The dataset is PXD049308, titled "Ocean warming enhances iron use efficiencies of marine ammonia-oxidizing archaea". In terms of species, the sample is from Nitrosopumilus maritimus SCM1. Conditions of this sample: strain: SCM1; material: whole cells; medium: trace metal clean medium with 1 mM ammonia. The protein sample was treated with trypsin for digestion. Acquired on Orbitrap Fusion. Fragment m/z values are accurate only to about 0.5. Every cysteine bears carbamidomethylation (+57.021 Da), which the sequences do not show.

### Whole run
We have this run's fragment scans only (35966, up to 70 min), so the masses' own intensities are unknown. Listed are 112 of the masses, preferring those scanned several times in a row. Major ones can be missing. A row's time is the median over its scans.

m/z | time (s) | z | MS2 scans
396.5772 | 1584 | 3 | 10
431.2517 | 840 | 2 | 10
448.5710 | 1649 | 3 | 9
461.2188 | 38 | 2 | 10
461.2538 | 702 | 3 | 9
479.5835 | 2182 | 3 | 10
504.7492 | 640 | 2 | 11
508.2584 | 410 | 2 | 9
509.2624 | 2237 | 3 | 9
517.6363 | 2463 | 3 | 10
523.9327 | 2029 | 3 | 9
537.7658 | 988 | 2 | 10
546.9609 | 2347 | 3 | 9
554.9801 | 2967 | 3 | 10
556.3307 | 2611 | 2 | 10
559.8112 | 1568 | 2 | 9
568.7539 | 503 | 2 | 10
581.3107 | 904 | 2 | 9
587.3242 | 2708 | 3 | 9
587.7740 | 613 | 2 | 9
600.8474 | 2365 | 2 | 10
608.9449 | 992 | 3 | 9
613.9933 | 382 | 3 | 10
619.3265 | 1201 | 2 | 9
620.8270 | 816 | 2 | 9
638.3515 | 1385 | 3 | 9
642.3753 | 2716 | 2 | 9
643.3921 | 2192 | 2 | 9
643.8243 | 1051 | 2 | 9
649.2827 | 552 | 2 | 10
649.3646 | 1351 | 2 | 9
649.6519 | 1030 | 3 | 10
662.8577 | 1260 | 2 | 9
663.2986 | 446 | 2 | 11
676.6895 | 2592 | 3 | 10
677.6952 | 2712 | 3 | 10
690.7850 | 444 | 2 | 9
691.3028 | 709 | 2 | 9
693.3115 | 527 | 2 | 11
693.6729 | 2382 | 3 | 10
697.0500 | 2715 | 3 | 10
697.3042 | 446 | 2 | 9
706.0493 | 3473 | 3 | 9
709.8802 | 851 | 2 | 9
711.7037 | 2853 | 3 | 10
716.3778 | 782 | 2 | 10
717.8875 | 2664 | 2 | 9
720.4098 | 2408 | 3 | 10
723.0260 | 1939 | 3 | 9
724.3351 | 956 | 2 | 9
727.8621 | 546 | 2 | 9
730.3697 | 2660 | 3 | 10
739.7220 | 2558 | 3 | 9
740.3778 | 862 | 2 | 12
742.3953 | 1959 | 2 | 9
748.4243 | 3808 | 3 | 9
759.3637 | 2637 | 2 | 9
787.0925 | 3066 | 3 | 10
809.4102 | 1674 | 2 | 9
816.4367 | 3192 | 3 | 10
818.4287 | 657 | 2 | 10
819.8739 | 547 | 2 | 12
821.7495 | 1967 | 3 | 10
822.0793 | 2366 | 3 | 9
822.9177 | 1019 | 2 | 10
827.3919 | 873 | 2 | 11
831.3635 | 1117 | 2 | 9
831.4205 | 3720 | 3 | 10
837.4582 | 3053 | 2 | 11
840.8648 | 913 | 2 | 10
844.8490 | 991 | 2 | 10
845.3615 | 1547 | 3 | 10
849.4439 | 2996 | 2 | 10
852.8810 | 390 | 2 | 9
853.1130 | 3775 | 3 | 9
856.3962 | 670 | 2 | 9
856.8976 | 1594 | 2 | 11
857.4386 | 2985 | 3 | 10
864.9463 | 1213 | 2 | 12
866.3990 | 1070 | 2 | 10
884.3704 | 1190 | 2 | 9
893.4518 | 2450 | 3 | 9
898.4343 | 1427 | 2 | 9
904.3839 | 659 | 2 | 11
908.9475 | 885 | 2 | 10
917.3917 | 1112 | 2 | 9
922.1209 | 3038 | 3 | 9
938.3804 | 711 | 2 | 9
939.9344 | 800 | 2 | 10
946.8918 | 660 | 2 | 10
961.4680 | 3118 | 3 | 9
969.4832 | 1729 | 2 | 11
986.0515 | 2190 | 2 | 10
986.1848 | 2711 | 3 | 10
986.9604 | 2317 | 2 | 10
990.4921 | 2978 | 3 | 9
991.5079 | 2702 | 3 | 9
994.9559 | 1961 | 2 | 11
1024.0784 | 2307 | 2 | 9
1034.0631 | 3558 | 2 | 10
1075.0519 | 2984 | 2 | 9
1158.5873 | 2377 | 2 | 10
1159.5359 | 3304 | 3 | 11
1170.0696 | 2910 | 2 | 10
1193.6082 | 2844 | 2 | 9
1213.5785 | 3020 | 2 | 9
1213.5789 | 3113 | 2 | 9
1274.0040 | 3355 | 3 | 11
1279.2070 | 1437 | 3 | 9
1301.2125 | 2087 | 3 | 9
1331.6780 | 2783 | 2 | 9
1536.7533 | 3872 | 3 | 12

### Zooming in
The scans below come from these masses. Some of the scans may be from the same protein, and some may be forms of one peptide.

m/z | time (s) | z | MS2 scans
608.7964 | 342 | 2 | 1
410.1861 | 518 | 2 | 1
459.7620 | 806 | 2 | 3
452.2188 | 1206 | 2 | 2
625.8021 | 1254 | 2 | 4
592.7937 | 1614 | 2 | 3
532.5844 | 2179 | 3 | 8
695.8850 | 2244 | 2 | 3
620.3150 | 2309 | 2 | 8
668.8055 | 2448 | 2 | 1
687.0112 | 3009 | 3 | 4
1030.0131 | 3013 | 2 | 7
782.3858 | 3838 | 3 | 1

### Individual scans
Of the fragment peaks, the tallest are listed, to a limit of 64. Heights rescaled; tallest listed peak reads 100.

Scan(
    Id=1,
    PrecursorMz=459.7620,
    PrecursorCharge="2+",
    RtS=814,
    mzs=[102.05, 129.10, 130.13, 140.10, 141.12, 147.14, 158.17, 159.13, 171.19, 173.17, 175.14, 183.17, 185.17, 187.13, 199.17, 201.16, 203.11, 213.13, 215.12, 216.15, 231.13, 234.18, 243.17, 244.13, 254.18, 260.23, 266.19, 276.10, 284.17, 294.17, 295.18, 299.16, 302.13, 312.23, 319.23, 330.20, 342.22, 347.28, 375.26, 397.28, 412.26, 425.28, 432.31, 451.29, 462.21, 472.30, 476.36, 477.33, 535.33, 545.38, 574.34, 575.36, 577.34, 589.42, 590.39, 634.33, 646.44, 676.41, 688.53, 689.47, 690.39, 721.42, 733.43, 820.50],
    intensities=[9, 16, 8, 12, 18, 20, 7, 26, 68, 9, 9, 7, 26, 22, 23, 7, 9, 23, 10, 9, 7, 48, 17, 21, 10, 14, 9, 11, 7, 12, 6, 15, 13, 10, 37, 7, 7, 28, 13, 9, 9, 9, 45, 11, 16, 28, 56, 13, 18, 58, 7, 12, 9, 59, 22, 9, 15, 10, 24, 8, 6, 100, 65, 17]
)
Annotated peaks:
102.05: a1
147.14: y1
203.11: a2
213.13: b2-H2O
231.13: b2
234.18: y2
302.13: a3
312.23: b3-H2O
330.20: b3
347.28: y3
425.28: b4-H2O
476.36: y4
477.33: y4 isotope
589.42: y5
590.39: y5 isotope
688.53: y6
689.47: y6 isotope
Best hit: ETVIEISK
Conf.: almost certain
Lower-ranked matches: -
Source protein: FeS assembly protein SufB (Nmar_0495, A9A1A5)

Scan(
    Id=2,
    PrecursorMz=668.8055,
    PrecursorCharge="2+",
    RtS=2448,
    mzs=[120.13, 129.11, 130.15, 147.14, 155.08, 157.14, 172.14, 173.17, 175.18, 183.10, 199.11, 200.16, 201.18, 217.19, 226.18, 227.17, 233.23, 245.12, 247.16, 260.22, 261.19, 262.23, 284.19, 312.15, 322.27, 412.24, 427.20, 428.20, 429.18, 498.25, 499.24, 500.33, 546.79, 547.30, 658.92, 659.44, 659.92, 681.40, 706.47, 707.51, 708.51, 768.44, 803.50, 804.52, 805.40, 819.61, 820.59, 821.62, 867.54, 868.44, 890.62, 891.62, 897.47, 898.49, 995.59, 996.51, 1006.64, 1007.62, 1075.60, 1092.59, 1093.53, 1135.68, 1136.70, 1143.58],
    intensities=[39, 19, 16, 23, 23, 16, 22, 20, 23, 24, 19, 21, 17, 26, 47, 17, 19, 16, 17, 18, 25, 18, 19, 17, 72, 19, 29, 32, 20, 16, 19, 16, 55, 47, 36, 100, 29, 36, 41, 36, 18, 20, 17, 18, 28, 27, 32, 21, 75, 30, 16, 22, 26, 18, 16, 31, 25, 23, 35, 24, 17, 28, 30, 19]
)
Annotated peaks:
120.13: imm. F
157.14: y1-H2O
175.18: y1
217.19: a2
245.12: b2
322.27: y2
546.79: y8 2+
659.44: parent-H2O 2+
681.40: y5
867.54: y6
868.44: y6 isotope
995.59: y7
1092.59: y8
1093.53: y8 isotope
Best hit: DEPQWMLDFR
Conf.: almost certain
Lower-ranked matches: -
Source protein: FeS assembly protein SufB (Nmar_0495, A9A1A5)

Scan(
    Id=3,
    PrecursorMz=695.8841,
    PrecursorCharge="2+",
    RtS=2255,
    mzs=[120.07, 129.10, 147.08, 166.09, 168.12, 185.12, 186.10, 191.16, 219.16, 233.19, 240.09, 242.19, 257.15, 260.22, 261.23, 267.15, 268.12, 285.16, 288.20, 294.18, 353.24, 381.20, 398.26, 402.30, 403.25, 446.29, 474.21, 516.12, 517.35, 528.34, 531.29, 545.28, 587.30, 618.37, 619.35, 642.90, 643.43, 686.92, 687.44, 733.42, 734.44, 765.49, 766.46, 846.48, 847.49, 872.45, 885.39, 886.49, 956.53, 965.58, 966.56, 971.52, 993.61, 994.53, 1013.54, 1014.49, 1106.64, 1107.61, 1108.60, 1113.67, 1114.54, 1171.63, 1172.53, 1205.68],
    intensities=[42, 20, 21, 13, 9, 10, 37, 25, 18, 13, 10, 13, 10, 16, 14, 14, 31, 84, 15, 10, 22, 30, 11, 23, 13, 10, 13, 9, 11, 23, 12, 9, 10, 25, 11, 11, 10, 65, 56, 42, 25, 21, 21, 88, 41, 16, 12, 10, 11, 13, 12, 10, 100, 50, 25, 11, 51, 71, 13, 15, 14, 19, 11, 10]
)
Annotated peaks:
120.07: imm. F
129.10: y1-H2O
147.08: y1
168.12: b2-H2O
186.10: b2
242.19: y2-H2O
257.15: a3
260.22: y2
267.15: b3-H2O
268.12: b3-NH3
285.16: b3
381.20: b4-NH3
398.26: b4
402.30: y4
517.35: y5
528.34: b5-NH3
545.28: b5
618.37: y6
619.35: y6 isotope
686.92: parent-H2O 2+
733.42: y7
734.44: y7 isotope
846.48: y8
847.49: y8 isotope
971.52: b9-H2O
993.61: y9
994.53: y9 isotope
1106.64: y10
1113.67: b11-H2O
1205.68: y11
Best hit: QGVLFLDTDAALK
Conf.: almost certain
Lower-ranked matches: -
Source protein: FeS assembly protein SufB (Nmar_0495, A9A1A5)

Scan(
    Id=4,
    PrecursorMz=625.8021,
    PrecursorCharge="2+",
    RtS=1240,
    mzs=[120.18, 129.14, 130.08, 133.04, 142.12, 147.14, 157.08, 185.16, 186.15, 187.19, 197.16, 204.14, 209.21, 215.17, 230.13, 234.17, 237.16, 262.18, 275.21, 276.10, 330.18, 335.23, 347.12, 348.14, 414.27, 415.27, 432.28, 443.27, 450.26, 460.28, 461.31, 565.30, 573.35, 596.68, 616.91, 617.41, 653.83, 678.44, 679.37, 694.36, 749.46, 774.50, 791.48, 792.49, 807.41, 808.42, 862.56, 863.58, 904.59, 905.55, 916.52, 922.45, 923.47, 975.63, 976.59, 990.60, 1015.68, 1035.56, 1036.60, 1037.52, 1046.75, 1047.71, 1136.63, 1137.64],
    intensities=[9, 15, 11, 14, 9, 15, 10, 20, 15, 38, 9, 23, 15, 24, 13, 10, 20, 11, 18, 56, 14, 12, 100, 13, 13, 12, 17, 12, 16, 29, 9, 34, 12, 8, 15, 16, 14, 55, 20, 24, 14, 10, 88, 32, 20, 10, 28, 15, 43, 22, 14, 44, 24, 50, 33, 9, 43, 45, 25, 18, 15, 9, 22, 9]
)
Annotated peaks:
129.14: y1-H2O
133.04: a1
147.14: y1
234.17: y2
276.10: b2
335.23: y3
347.12: b3
432.28: a4 or y4-H2O
450.26: y4
460.28: b4
461.31: b4 isotope
565.30: y5
573.35: b5
616.91: parent-H2O 2+
678.44: y6
679.37: y6 isotope
774.50: y7-NH3
791.48: y7
792.49: y7 isotope
904.59: y8
905.55: y8 isotope
916.52: b8
975.63: y9
976.59: y9 isotope
Best hit: CDALLLDDTSK
Conf.: almost certain
Lower-ranked matches: -
Source protein: FeS assembly protein SufB (Nmar_0495, A9A1A5)

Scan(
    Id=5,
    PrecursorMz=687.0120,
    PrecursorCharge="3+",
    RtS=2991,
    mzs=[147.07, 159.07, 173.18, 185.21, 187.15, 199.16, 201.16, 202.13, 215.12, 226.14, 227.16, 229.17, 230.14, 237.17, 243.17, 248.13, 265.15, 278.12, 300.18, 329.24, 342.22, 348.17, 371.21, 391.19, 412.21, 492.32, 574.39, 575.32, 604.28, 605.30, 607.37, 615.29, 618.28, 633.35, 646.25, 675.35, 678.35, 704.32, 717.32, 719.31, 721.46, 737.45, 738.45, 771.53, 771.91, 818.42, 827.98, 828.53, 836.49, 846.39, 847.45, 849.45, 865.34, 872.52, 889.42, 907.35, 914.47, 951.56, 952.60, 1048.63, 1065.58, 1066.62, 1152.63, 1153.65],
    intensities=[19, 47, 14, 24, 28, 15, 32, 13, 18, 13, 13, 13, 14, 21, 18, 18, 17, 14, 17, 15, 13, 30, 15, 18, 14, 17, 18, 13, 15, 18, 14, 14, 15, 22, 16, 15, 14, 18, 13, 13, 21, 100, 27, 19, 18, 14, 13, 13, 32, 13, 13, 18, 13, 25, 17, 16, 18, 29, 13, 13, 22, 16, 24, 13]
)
Annotated peaks:
147.07: y1
159.07: imm. W
230.14: y2-H2O
237.17: a2
248.13: y2
265.15: b2
329.24: y3-H2O
348.17: b3-H2O
574.39: y5
607.37: b5
704.32: b6-NH3
721.46: b6
737.45: y6
738.45: y6 isotope
836.49: y7
951.56: y8
952.60: y8 isotope
1065.58: y9
1066.62: y9 isotope
1152.63: y10
1153.65: y10 isotope
Best hit: YTTIQNWSNDVYNLVTK
Conf.: almost certain
Lower-ranked matches: -
Source protein: FeS assembly protein SufB (Nmar_0495, A9A1A5)

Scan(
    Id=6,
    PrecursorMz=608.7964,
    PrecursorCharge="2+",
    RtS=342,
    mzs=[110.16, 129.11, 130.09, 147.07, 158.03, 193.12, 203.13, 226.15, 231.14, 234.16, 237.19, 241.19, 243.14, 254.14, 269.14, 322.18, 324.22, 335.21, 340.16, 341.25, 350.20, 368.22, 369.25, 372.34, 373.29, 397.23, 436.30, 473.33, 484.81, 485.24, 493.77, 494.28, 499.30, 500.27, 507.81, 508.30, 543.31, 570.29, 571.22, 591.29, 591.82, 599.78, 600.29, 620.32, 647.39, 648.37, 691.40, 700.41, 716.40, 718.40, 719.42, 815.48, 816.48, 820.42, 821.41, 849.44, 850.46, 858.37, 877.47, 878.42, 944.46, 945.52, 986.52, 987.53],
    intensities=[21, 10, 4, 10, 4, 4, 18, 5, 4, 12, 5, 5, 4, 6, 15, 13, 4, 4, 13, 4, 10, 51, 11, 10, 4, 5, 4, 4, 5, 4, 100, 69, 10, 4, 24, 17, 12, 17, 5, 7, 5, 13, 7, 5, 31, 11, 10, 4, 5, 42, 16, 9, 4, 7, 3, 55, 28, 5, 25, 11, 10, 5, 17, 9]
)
Annotated peaks:
110.16: imm. H
129.11: y1-H2O
147.07: y1
203.13: a2
231.14: b2
234.16: y2
324.22: y6 2+
335.21: y3
340.16: a3
350.20: b3-H2O
368.22: b3
369.25: b3 isotope
436.30: y4
493.77: y9 2+
499.30: b4
500.27: b4 isotope
543.31: y10 2+
570.29: b5
571.22: b5 isotope
599.78: parent-H2O 2+
647.39: y6
648.37: y6 isotope
700.41: y7-H2O
718.40: y7
719.42: y7 isotope
849.44: y8
850.46: y8 isotope
986.52: y9
987.53: y9 isotope
Best hit: MVHMAPNTTSK
Conf.: almost certain
Lower-ranked matches: -
Source protein: FeS assembly protein SufB (Nmar_0495, A9A1A5)

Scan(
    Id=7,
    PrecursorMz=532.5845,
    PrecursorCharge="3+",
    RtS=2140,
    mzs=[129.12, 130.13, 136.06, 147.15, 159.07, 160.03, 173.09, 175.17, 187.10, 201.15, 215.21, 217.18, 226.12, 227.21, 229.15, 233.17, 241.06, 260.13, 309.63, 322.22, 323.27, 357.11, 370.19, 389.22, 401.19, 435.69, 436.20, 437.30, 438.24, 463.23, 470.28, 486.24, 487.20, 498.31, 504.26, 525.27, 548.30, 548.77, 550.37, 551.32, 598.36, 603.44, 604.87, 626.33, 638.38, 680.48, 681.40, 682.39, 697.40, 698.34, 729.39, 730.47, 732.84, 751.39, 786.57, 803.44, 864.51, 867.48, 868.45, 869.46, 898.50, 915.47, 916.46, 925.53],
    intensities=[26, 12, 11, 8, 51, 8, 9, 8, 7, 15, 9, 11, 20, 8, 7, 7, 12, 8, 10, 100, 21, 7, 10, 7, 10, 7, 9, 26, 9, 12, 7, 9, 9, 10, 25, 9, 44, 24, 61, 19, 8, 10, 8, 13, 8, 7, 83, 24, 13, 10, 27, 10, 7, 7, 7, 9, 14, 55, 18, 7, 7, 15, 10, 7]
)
Against scan 2, this peptide measures about 259.14 Da heavier. The peaks in common include that scan's y1, y2, y5 and y6. Shifted by that mass: scan 2's b2 to 504.26 (b4 here).
Annotated peaks:
159.07: imm. W
175.17: y1
260.13: b2
322.22: y2
437.30: y3
438.24: y3 isotope
486.24: b4-H2O
487.20: b4-NH3
498.31: y7 2+
504.26: b4
550.37: y4
551.32: y4 isotope
681.40: y5
682.39: y5 isotope
729.39: b6
730.47: b6 isotope
732.84: y11 2+
867.48: y6
868.45: y6 isotope
898.50: b7-NH3
915.47: b7
916.46: b7 isotope
Best hit: MKDEPQWMLDFR
Conf.: almost certain
Lower-ranked matches: -
Source protein: FeS assembly protein SufB (Nmar_0495, A9A1A5)

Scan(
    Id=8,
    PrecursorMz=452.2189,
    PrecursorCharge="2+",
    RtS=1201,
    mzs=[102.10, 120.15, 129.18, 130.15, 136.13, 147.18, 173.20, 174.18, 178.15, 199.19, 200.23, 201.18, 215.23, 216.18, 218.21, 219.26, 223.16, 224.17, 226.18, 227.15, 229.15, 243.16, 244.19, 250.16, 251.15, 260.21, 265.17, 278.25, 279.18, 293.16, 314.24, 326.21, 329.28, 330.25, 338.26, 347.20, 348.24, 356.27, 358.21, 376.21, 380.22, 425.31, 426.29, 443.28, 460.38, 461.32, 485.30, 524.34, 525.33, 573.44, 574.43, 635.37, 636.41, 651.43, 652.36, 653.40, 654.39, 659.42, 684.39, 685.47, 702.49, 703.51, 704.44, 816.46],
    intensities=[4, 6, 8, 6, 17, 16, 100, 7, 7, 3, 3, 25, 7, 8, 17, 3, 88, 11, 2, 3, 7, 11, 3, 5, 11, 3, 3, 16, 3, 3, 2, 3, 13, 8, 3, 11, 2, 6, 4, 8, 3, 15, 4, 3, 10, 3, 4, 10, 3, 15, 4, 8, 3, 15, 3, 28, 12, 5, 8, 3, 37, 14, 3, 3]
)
Annotated peaks:
120.15: imm. F
129.18: y1-H2O
136.13: imm. Y
147.18: y1
223.16: a2
251.15: b2
260.21: y2-H2O
278.25: y2
380.22: b3
425.31: y3
426.29: y3 isotope
443.28: parent-H2O 2+
524.34: y4
525.33: y4 isotope
635.37: y5-H2O
653.40: y5
654.39: y5 isotope
816.46: y6
Best hit: SYEVFMK
Conf.: almost certain
Lower-ranked matches: -
Source protein: FeS assembly protein SufB (Nmar_0495, A9A1A5)

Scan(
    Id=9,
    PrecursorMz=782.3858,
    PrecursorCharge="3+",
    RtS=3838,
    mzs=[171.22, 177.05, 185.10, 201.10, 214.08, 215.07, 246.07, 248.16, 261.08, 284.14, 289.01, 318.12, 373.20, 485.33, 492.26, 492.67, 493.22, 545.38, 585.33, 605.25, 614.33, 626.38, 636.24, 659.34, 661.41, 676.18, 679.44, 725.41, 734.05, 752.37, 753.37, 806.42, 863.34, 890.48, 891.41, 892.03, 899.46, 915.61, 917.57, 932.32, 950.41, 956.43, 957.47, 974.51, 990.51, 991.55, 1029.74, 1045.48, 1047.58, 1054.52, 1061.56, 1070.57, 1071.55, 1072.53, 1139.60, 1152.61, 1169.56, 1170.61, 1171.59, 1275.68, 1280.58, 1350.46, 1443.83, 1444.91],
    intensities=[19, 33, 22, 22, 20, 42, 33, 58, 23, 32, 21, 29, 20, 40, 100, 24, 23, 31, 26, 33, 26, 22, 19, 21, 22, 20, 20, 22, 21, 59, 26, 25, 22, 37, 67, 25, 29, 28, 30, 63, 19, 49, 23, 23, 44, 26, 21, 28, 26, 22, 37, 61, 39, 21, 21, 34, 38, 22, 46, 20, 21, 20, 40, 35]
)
Annotated peaks:
177.05: a2
248.16: y2
492.26: y4
585.33: y10 2+
752.37: y6
753.37: y6 isotope
863.34: b8
899.46: y7
950.41: b9
956.43: y8
957.47: y8 isotope
1045.48: b10-H2O
1070.57: y9
1071.55: y9 isotope
1169.56: y10
1170.61: y10 isotope
1275.68: b12
Best hit: GFSEEEALSLIVNGFMEPFTK
Conf.: almost certain
Lower-ranked matches: -
Source protein: FeS assembly protein SufB (Nmar_0495, A9A1A5)

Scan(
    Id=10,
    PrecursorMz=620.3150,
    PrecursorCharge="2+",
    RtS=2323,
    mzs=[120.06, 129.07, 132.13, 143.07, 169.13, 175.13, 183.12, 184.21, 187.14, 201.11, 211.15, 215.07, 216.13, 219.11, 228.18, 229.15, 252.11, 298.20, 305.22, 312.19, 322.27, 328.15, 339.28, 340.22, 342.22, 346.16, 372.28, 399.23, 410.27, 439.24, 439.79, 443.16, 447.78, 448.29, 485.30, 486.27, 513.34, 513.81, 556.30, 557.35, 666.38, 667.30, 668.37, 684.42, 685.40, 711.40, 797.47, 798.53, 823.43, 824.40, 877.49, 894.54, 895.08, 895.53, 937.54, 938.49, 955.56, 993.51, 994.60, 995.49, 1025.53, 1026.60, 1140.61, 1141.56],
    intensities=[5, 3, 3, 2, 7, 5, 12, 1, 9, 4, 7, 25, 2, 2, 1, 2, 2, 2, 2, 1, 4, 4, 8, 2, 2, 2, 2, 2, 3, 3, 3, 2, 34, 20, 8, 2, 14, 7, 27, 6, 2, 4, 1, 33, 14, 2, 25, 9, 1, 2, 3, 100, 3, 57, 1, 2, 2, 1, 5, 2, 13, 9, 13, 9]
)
Annotated peaks:
120.06: imm. F
175.13: y1
187.14: a2
215.07: b2
322.27: y2
328.15: b3-H2O
346.16: b3
447.78: y7 2+
485.30: y3
486.27: y3 isotope
513.34: y8 2+
556.30: y4 or b5
684.42: y5
685.40: y5 isotope
797.47: y6
798.53: y6 isotope
877.49: y7-NH3
894.54: y7
1025.53: y8
1026.60: y8 isotope
1140.61: y9
1141.56: y9 isotope
Best hit: VDMPLQAYFR
Conf.: almost certain
Lower-ranked matches: -
Source protein: FeS assembly protein SufB (Nmar_0495, A9A1A5)

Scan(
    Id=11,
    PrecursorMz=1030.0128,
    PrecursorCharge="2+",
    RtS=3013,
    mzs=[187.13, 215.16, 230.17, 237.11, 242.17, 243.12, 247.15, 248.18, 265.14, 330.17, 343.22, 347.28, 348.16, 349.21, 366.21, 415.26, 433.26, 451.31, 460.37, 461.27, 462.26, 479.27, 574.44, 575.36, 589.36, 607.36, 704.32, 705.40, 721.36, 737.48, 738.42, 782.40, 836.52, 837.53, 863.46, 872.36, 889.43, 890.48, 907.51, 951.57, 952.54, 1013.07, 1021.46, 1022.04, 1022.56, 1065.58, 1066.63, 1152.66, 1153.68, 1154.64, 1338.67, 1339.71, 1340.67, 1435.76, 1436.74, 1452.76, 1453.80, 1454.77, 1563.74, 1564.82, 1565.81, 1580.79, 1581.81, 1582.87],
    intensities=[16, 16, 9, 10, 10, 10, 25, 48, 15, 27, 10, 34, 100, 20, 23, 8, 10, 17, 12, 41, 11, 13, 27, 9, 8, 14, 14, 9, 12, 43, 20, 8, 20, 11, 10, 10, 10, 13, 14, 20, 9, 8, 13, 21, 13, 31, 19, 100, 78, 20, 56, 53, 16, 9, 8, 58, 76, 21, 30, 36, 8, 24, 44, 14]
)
Same neutral mass as scan 5, at another charge and at about the same time. The peaks in common include that scan's b6, y2, y5, y6, y7, y8, y9 and y10.
Annotated peaks:
230.17: y2-H2O
237.11: a2
247.15: b2-H2O
248.18: y2
265.14: b2
330.17: y3-NH3
347.28: y3
348.16: b3-H2O
366.21: b3
451.31: a4
460.37: y4
461.27: b4-H2O
462.26: b4-H2O isotope
479.27: b4
574.44: y5
575.36: y5 isotope
589.36: b5-H2O
607.36: b5
704.32: b6-NH3
721.36: b6
737.48: y6
738.42: y6 isotope
836.52: y7
837.53: y7 isotope
889.43: b7-H2O
890.48: b7-NH3
907.51: b7
951.57: y8
952.54: y8 isotope
1065.58: y9
1066.63: y9 isotope
1152.66: y10
1153.68: y10 isotope
1338.67: y11
1339.71: y11 isotope
1435.76: y12-NH3
1436.74: y12-NH3 isotope
1452.76: y12
1563.74: y13-NH3
1564.82: y13-NH3 isotope
1580.79: y13
1581.81: b13-H2O
1582.87: b13-H2O isotope
Best hit: YTTIQNWSNDVYNLVTK
Conf.: almost certain
Lower-ranked matches: -
Source protein: FeS assembly protein SufB (Nmar_0495, A9A1A5)

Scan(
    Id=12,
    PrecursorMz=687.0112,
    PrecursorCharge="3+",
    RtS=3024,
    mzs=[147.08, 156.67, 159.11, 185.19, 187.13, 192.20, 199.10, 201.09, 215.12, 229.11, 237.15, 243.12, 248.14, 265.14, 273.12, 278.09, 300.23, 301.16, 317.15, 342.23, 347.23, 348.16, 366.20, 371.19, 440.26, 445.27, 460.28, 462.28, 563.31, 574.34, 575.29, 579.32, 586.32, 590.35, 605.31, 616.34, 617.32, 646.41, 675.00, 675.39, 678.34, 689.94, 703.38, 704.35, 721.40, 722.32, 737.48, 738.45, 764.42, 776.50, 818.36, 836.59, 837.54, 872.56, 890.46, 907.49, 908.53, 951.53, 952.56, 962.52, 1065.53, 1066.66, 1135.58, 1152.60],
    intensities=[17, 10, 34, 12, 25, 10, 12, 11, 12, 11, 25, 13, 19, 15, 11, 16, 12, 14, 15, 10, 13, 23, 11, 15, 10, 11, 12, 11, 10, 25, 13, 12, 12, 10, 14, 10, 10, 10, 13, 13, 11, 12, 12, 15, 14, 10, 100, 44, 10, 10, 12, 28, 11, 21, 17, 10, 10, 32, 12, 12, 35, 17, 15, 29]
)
Same neutral mass as scan 11, at another charge and at about the same time. Recurring here: scan 11's y3, y4, y5, y6, y7, y8, y9 and y10.
Annotated peaks:
147.08: y1
159.11: imm. W
237.15: a2
248.14: y2
265.14: b2
347.23: y3
348.16: b3-H2O
366.20: b3
460.28: y4
574.34: y5
575.29: y5 isotope
579.32: a5
703.38: b6-H2O
704.35: b6-NH3
721.40: b6
737.48: y6
738.45: y6 isotope
836.59: y7
837.54: y7 isotope
890.46: b7-NH3
907.49: b7
951.53: y8
952.56: y8 isotope
1065.53: y9
1066.66: y9 isotope
1135.58: y10-NH3
1152.60: y10
Best hit: YTTIQNWSNDVYNLVTK
Conf.: almost certain
Lower-ranked matches: -
Source protein: FeS assembly protein SufB (Nmar_0495, A9A1A5)

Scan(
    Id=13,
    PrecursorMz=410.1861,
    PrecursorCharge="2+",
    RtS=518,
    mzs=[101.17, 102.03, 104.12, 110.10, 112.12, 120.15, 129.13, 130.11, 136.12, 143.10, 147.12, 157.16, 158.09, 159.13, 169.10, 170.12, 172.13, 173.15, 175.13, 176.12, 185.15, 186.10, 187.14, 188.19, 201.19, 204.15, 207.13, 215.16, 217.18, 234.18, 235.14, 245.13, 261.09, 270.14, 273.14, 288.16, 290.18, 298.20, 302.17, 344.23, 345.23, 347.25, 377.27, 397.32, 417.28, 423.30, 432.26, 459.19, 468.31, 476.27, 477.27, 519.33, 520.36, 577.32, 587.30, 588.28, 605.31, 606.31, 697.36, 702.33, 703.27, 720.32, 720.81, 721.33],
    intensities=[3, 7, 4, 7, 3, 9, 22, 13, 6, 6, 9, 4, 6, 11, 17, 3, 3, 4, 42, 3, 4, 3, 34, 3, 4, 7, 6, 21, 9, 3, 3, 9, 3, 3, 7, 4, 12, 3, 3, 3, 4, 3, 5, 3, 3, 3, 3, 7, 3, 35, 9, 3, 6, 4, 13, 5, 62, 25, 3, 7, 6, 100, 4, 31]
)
Annotated peaks: none made
Best hit: no reliable match

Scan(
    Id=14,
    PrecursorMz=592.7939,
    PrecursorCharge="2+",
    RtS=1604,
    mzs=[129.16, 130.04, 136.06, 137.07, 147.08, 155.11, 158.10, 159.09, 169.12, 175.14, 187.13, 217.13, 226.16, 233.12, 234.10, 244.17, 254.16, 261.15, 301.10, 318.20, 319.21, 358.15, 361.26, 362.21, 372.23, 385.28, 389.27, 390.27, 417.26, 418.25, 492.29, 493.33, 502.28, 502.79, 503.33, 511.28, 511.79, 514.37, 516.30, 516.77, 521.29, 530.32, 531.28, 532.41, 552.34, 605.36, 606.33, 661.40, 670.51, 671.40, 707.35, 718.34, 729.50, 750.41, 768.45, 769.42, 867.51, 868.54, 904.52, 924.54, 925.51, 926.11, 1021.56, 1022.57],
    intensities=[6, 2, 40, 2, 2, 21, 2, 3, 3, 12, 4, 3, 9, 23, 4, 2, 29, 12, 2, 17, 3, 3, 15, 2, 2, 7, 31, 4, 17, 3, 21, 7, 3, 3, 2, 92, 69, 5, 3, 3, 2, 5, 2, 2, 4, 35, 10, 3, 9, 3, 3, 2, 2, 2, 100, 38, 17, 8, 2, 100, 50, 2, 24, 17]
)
Annotated peaks:
158.10: y1-NH3
175.14: y1
233.12: a2
261.15: b2
318.20: b3
361.26: y3
362.21: y3 isotope
389.27: a4
417.26: b4
418.25: b4 isotope
492.29: y4
493.33: y4 isotope
511.28: y9 2+
552.34: a5
605.36: y5
606.33: y5 isotope
750.41: y6-H2O
768.45: y6
769.42: y6 isotope
867.51: y7
868.54: y7 isotope
924.54: y8
925.51: y8 isotope
1021.56: y9
1022.57: y9 isotope
Best hit: YPGVYLMGER
Conf.: almost certain
Lower-ranked matches: -
Source protein: FeS assembly protein SufB (Nmar_0495, A9A1A5)

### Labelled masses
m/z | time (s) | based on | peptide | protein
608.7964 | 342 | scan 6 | MVHMAPNTTSK | FeS assembly protein SufB (A9A1A5)
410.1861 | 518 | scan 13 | unassigned | -
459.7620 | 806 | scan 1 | ETVIEISK | FeS assembly protein SufB (A9A1A5)
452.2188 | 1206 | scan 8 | SYEVFMK | FeS assembly protein SufB (A9A1A5)
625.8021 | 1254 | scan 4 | CDALLLDDTSK | FeS assembly protein SufB (A9A1A5)
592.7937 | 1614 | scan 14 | YPGVYLMGER | FeS assembly protein SufB (A9A1A5)
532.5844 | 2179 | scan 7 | MKDEPQWMLDFR | FeS assembly protein SufB (A9A1A5)
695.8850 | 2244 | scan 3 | QGVLFLDTDAALK | FeS assembly protein SufB (A9A1A5)
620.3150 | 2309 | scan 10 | VDMPLQAYFR | FeS assembly protein SufB (A9A1A5)
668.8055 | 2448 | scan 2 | DEPQWMLDFR | FeS assembly protein SufB (A9A1A5)
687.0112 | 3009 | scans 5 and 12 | YTTIQNWSNDVYNLVTK | FeS assembly protein SufB (A9A1A5)
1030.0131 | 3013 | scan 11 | YTTIQNWSNDVYNLVTK | FeS assembly protein SufB (A9A1A5)
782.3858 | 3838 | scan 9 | GFSEEEALSLIVNGFMEPFTK | FeS assembly protein SufB (A9A1A5)

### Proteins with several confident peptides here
- Scans 1, 2, 3, 4, 5, 6, 7, 8, 9, 10, 11, 12 and 14: 11 peptides of FeS assembly protein SufB (Nmar_0495, A9A1A5). These scans cover residues 33-52, 55-61, 140-152, 195-204, 259-275, 300-309, 332-342, 376-386 and 423-443 of its 466 residues.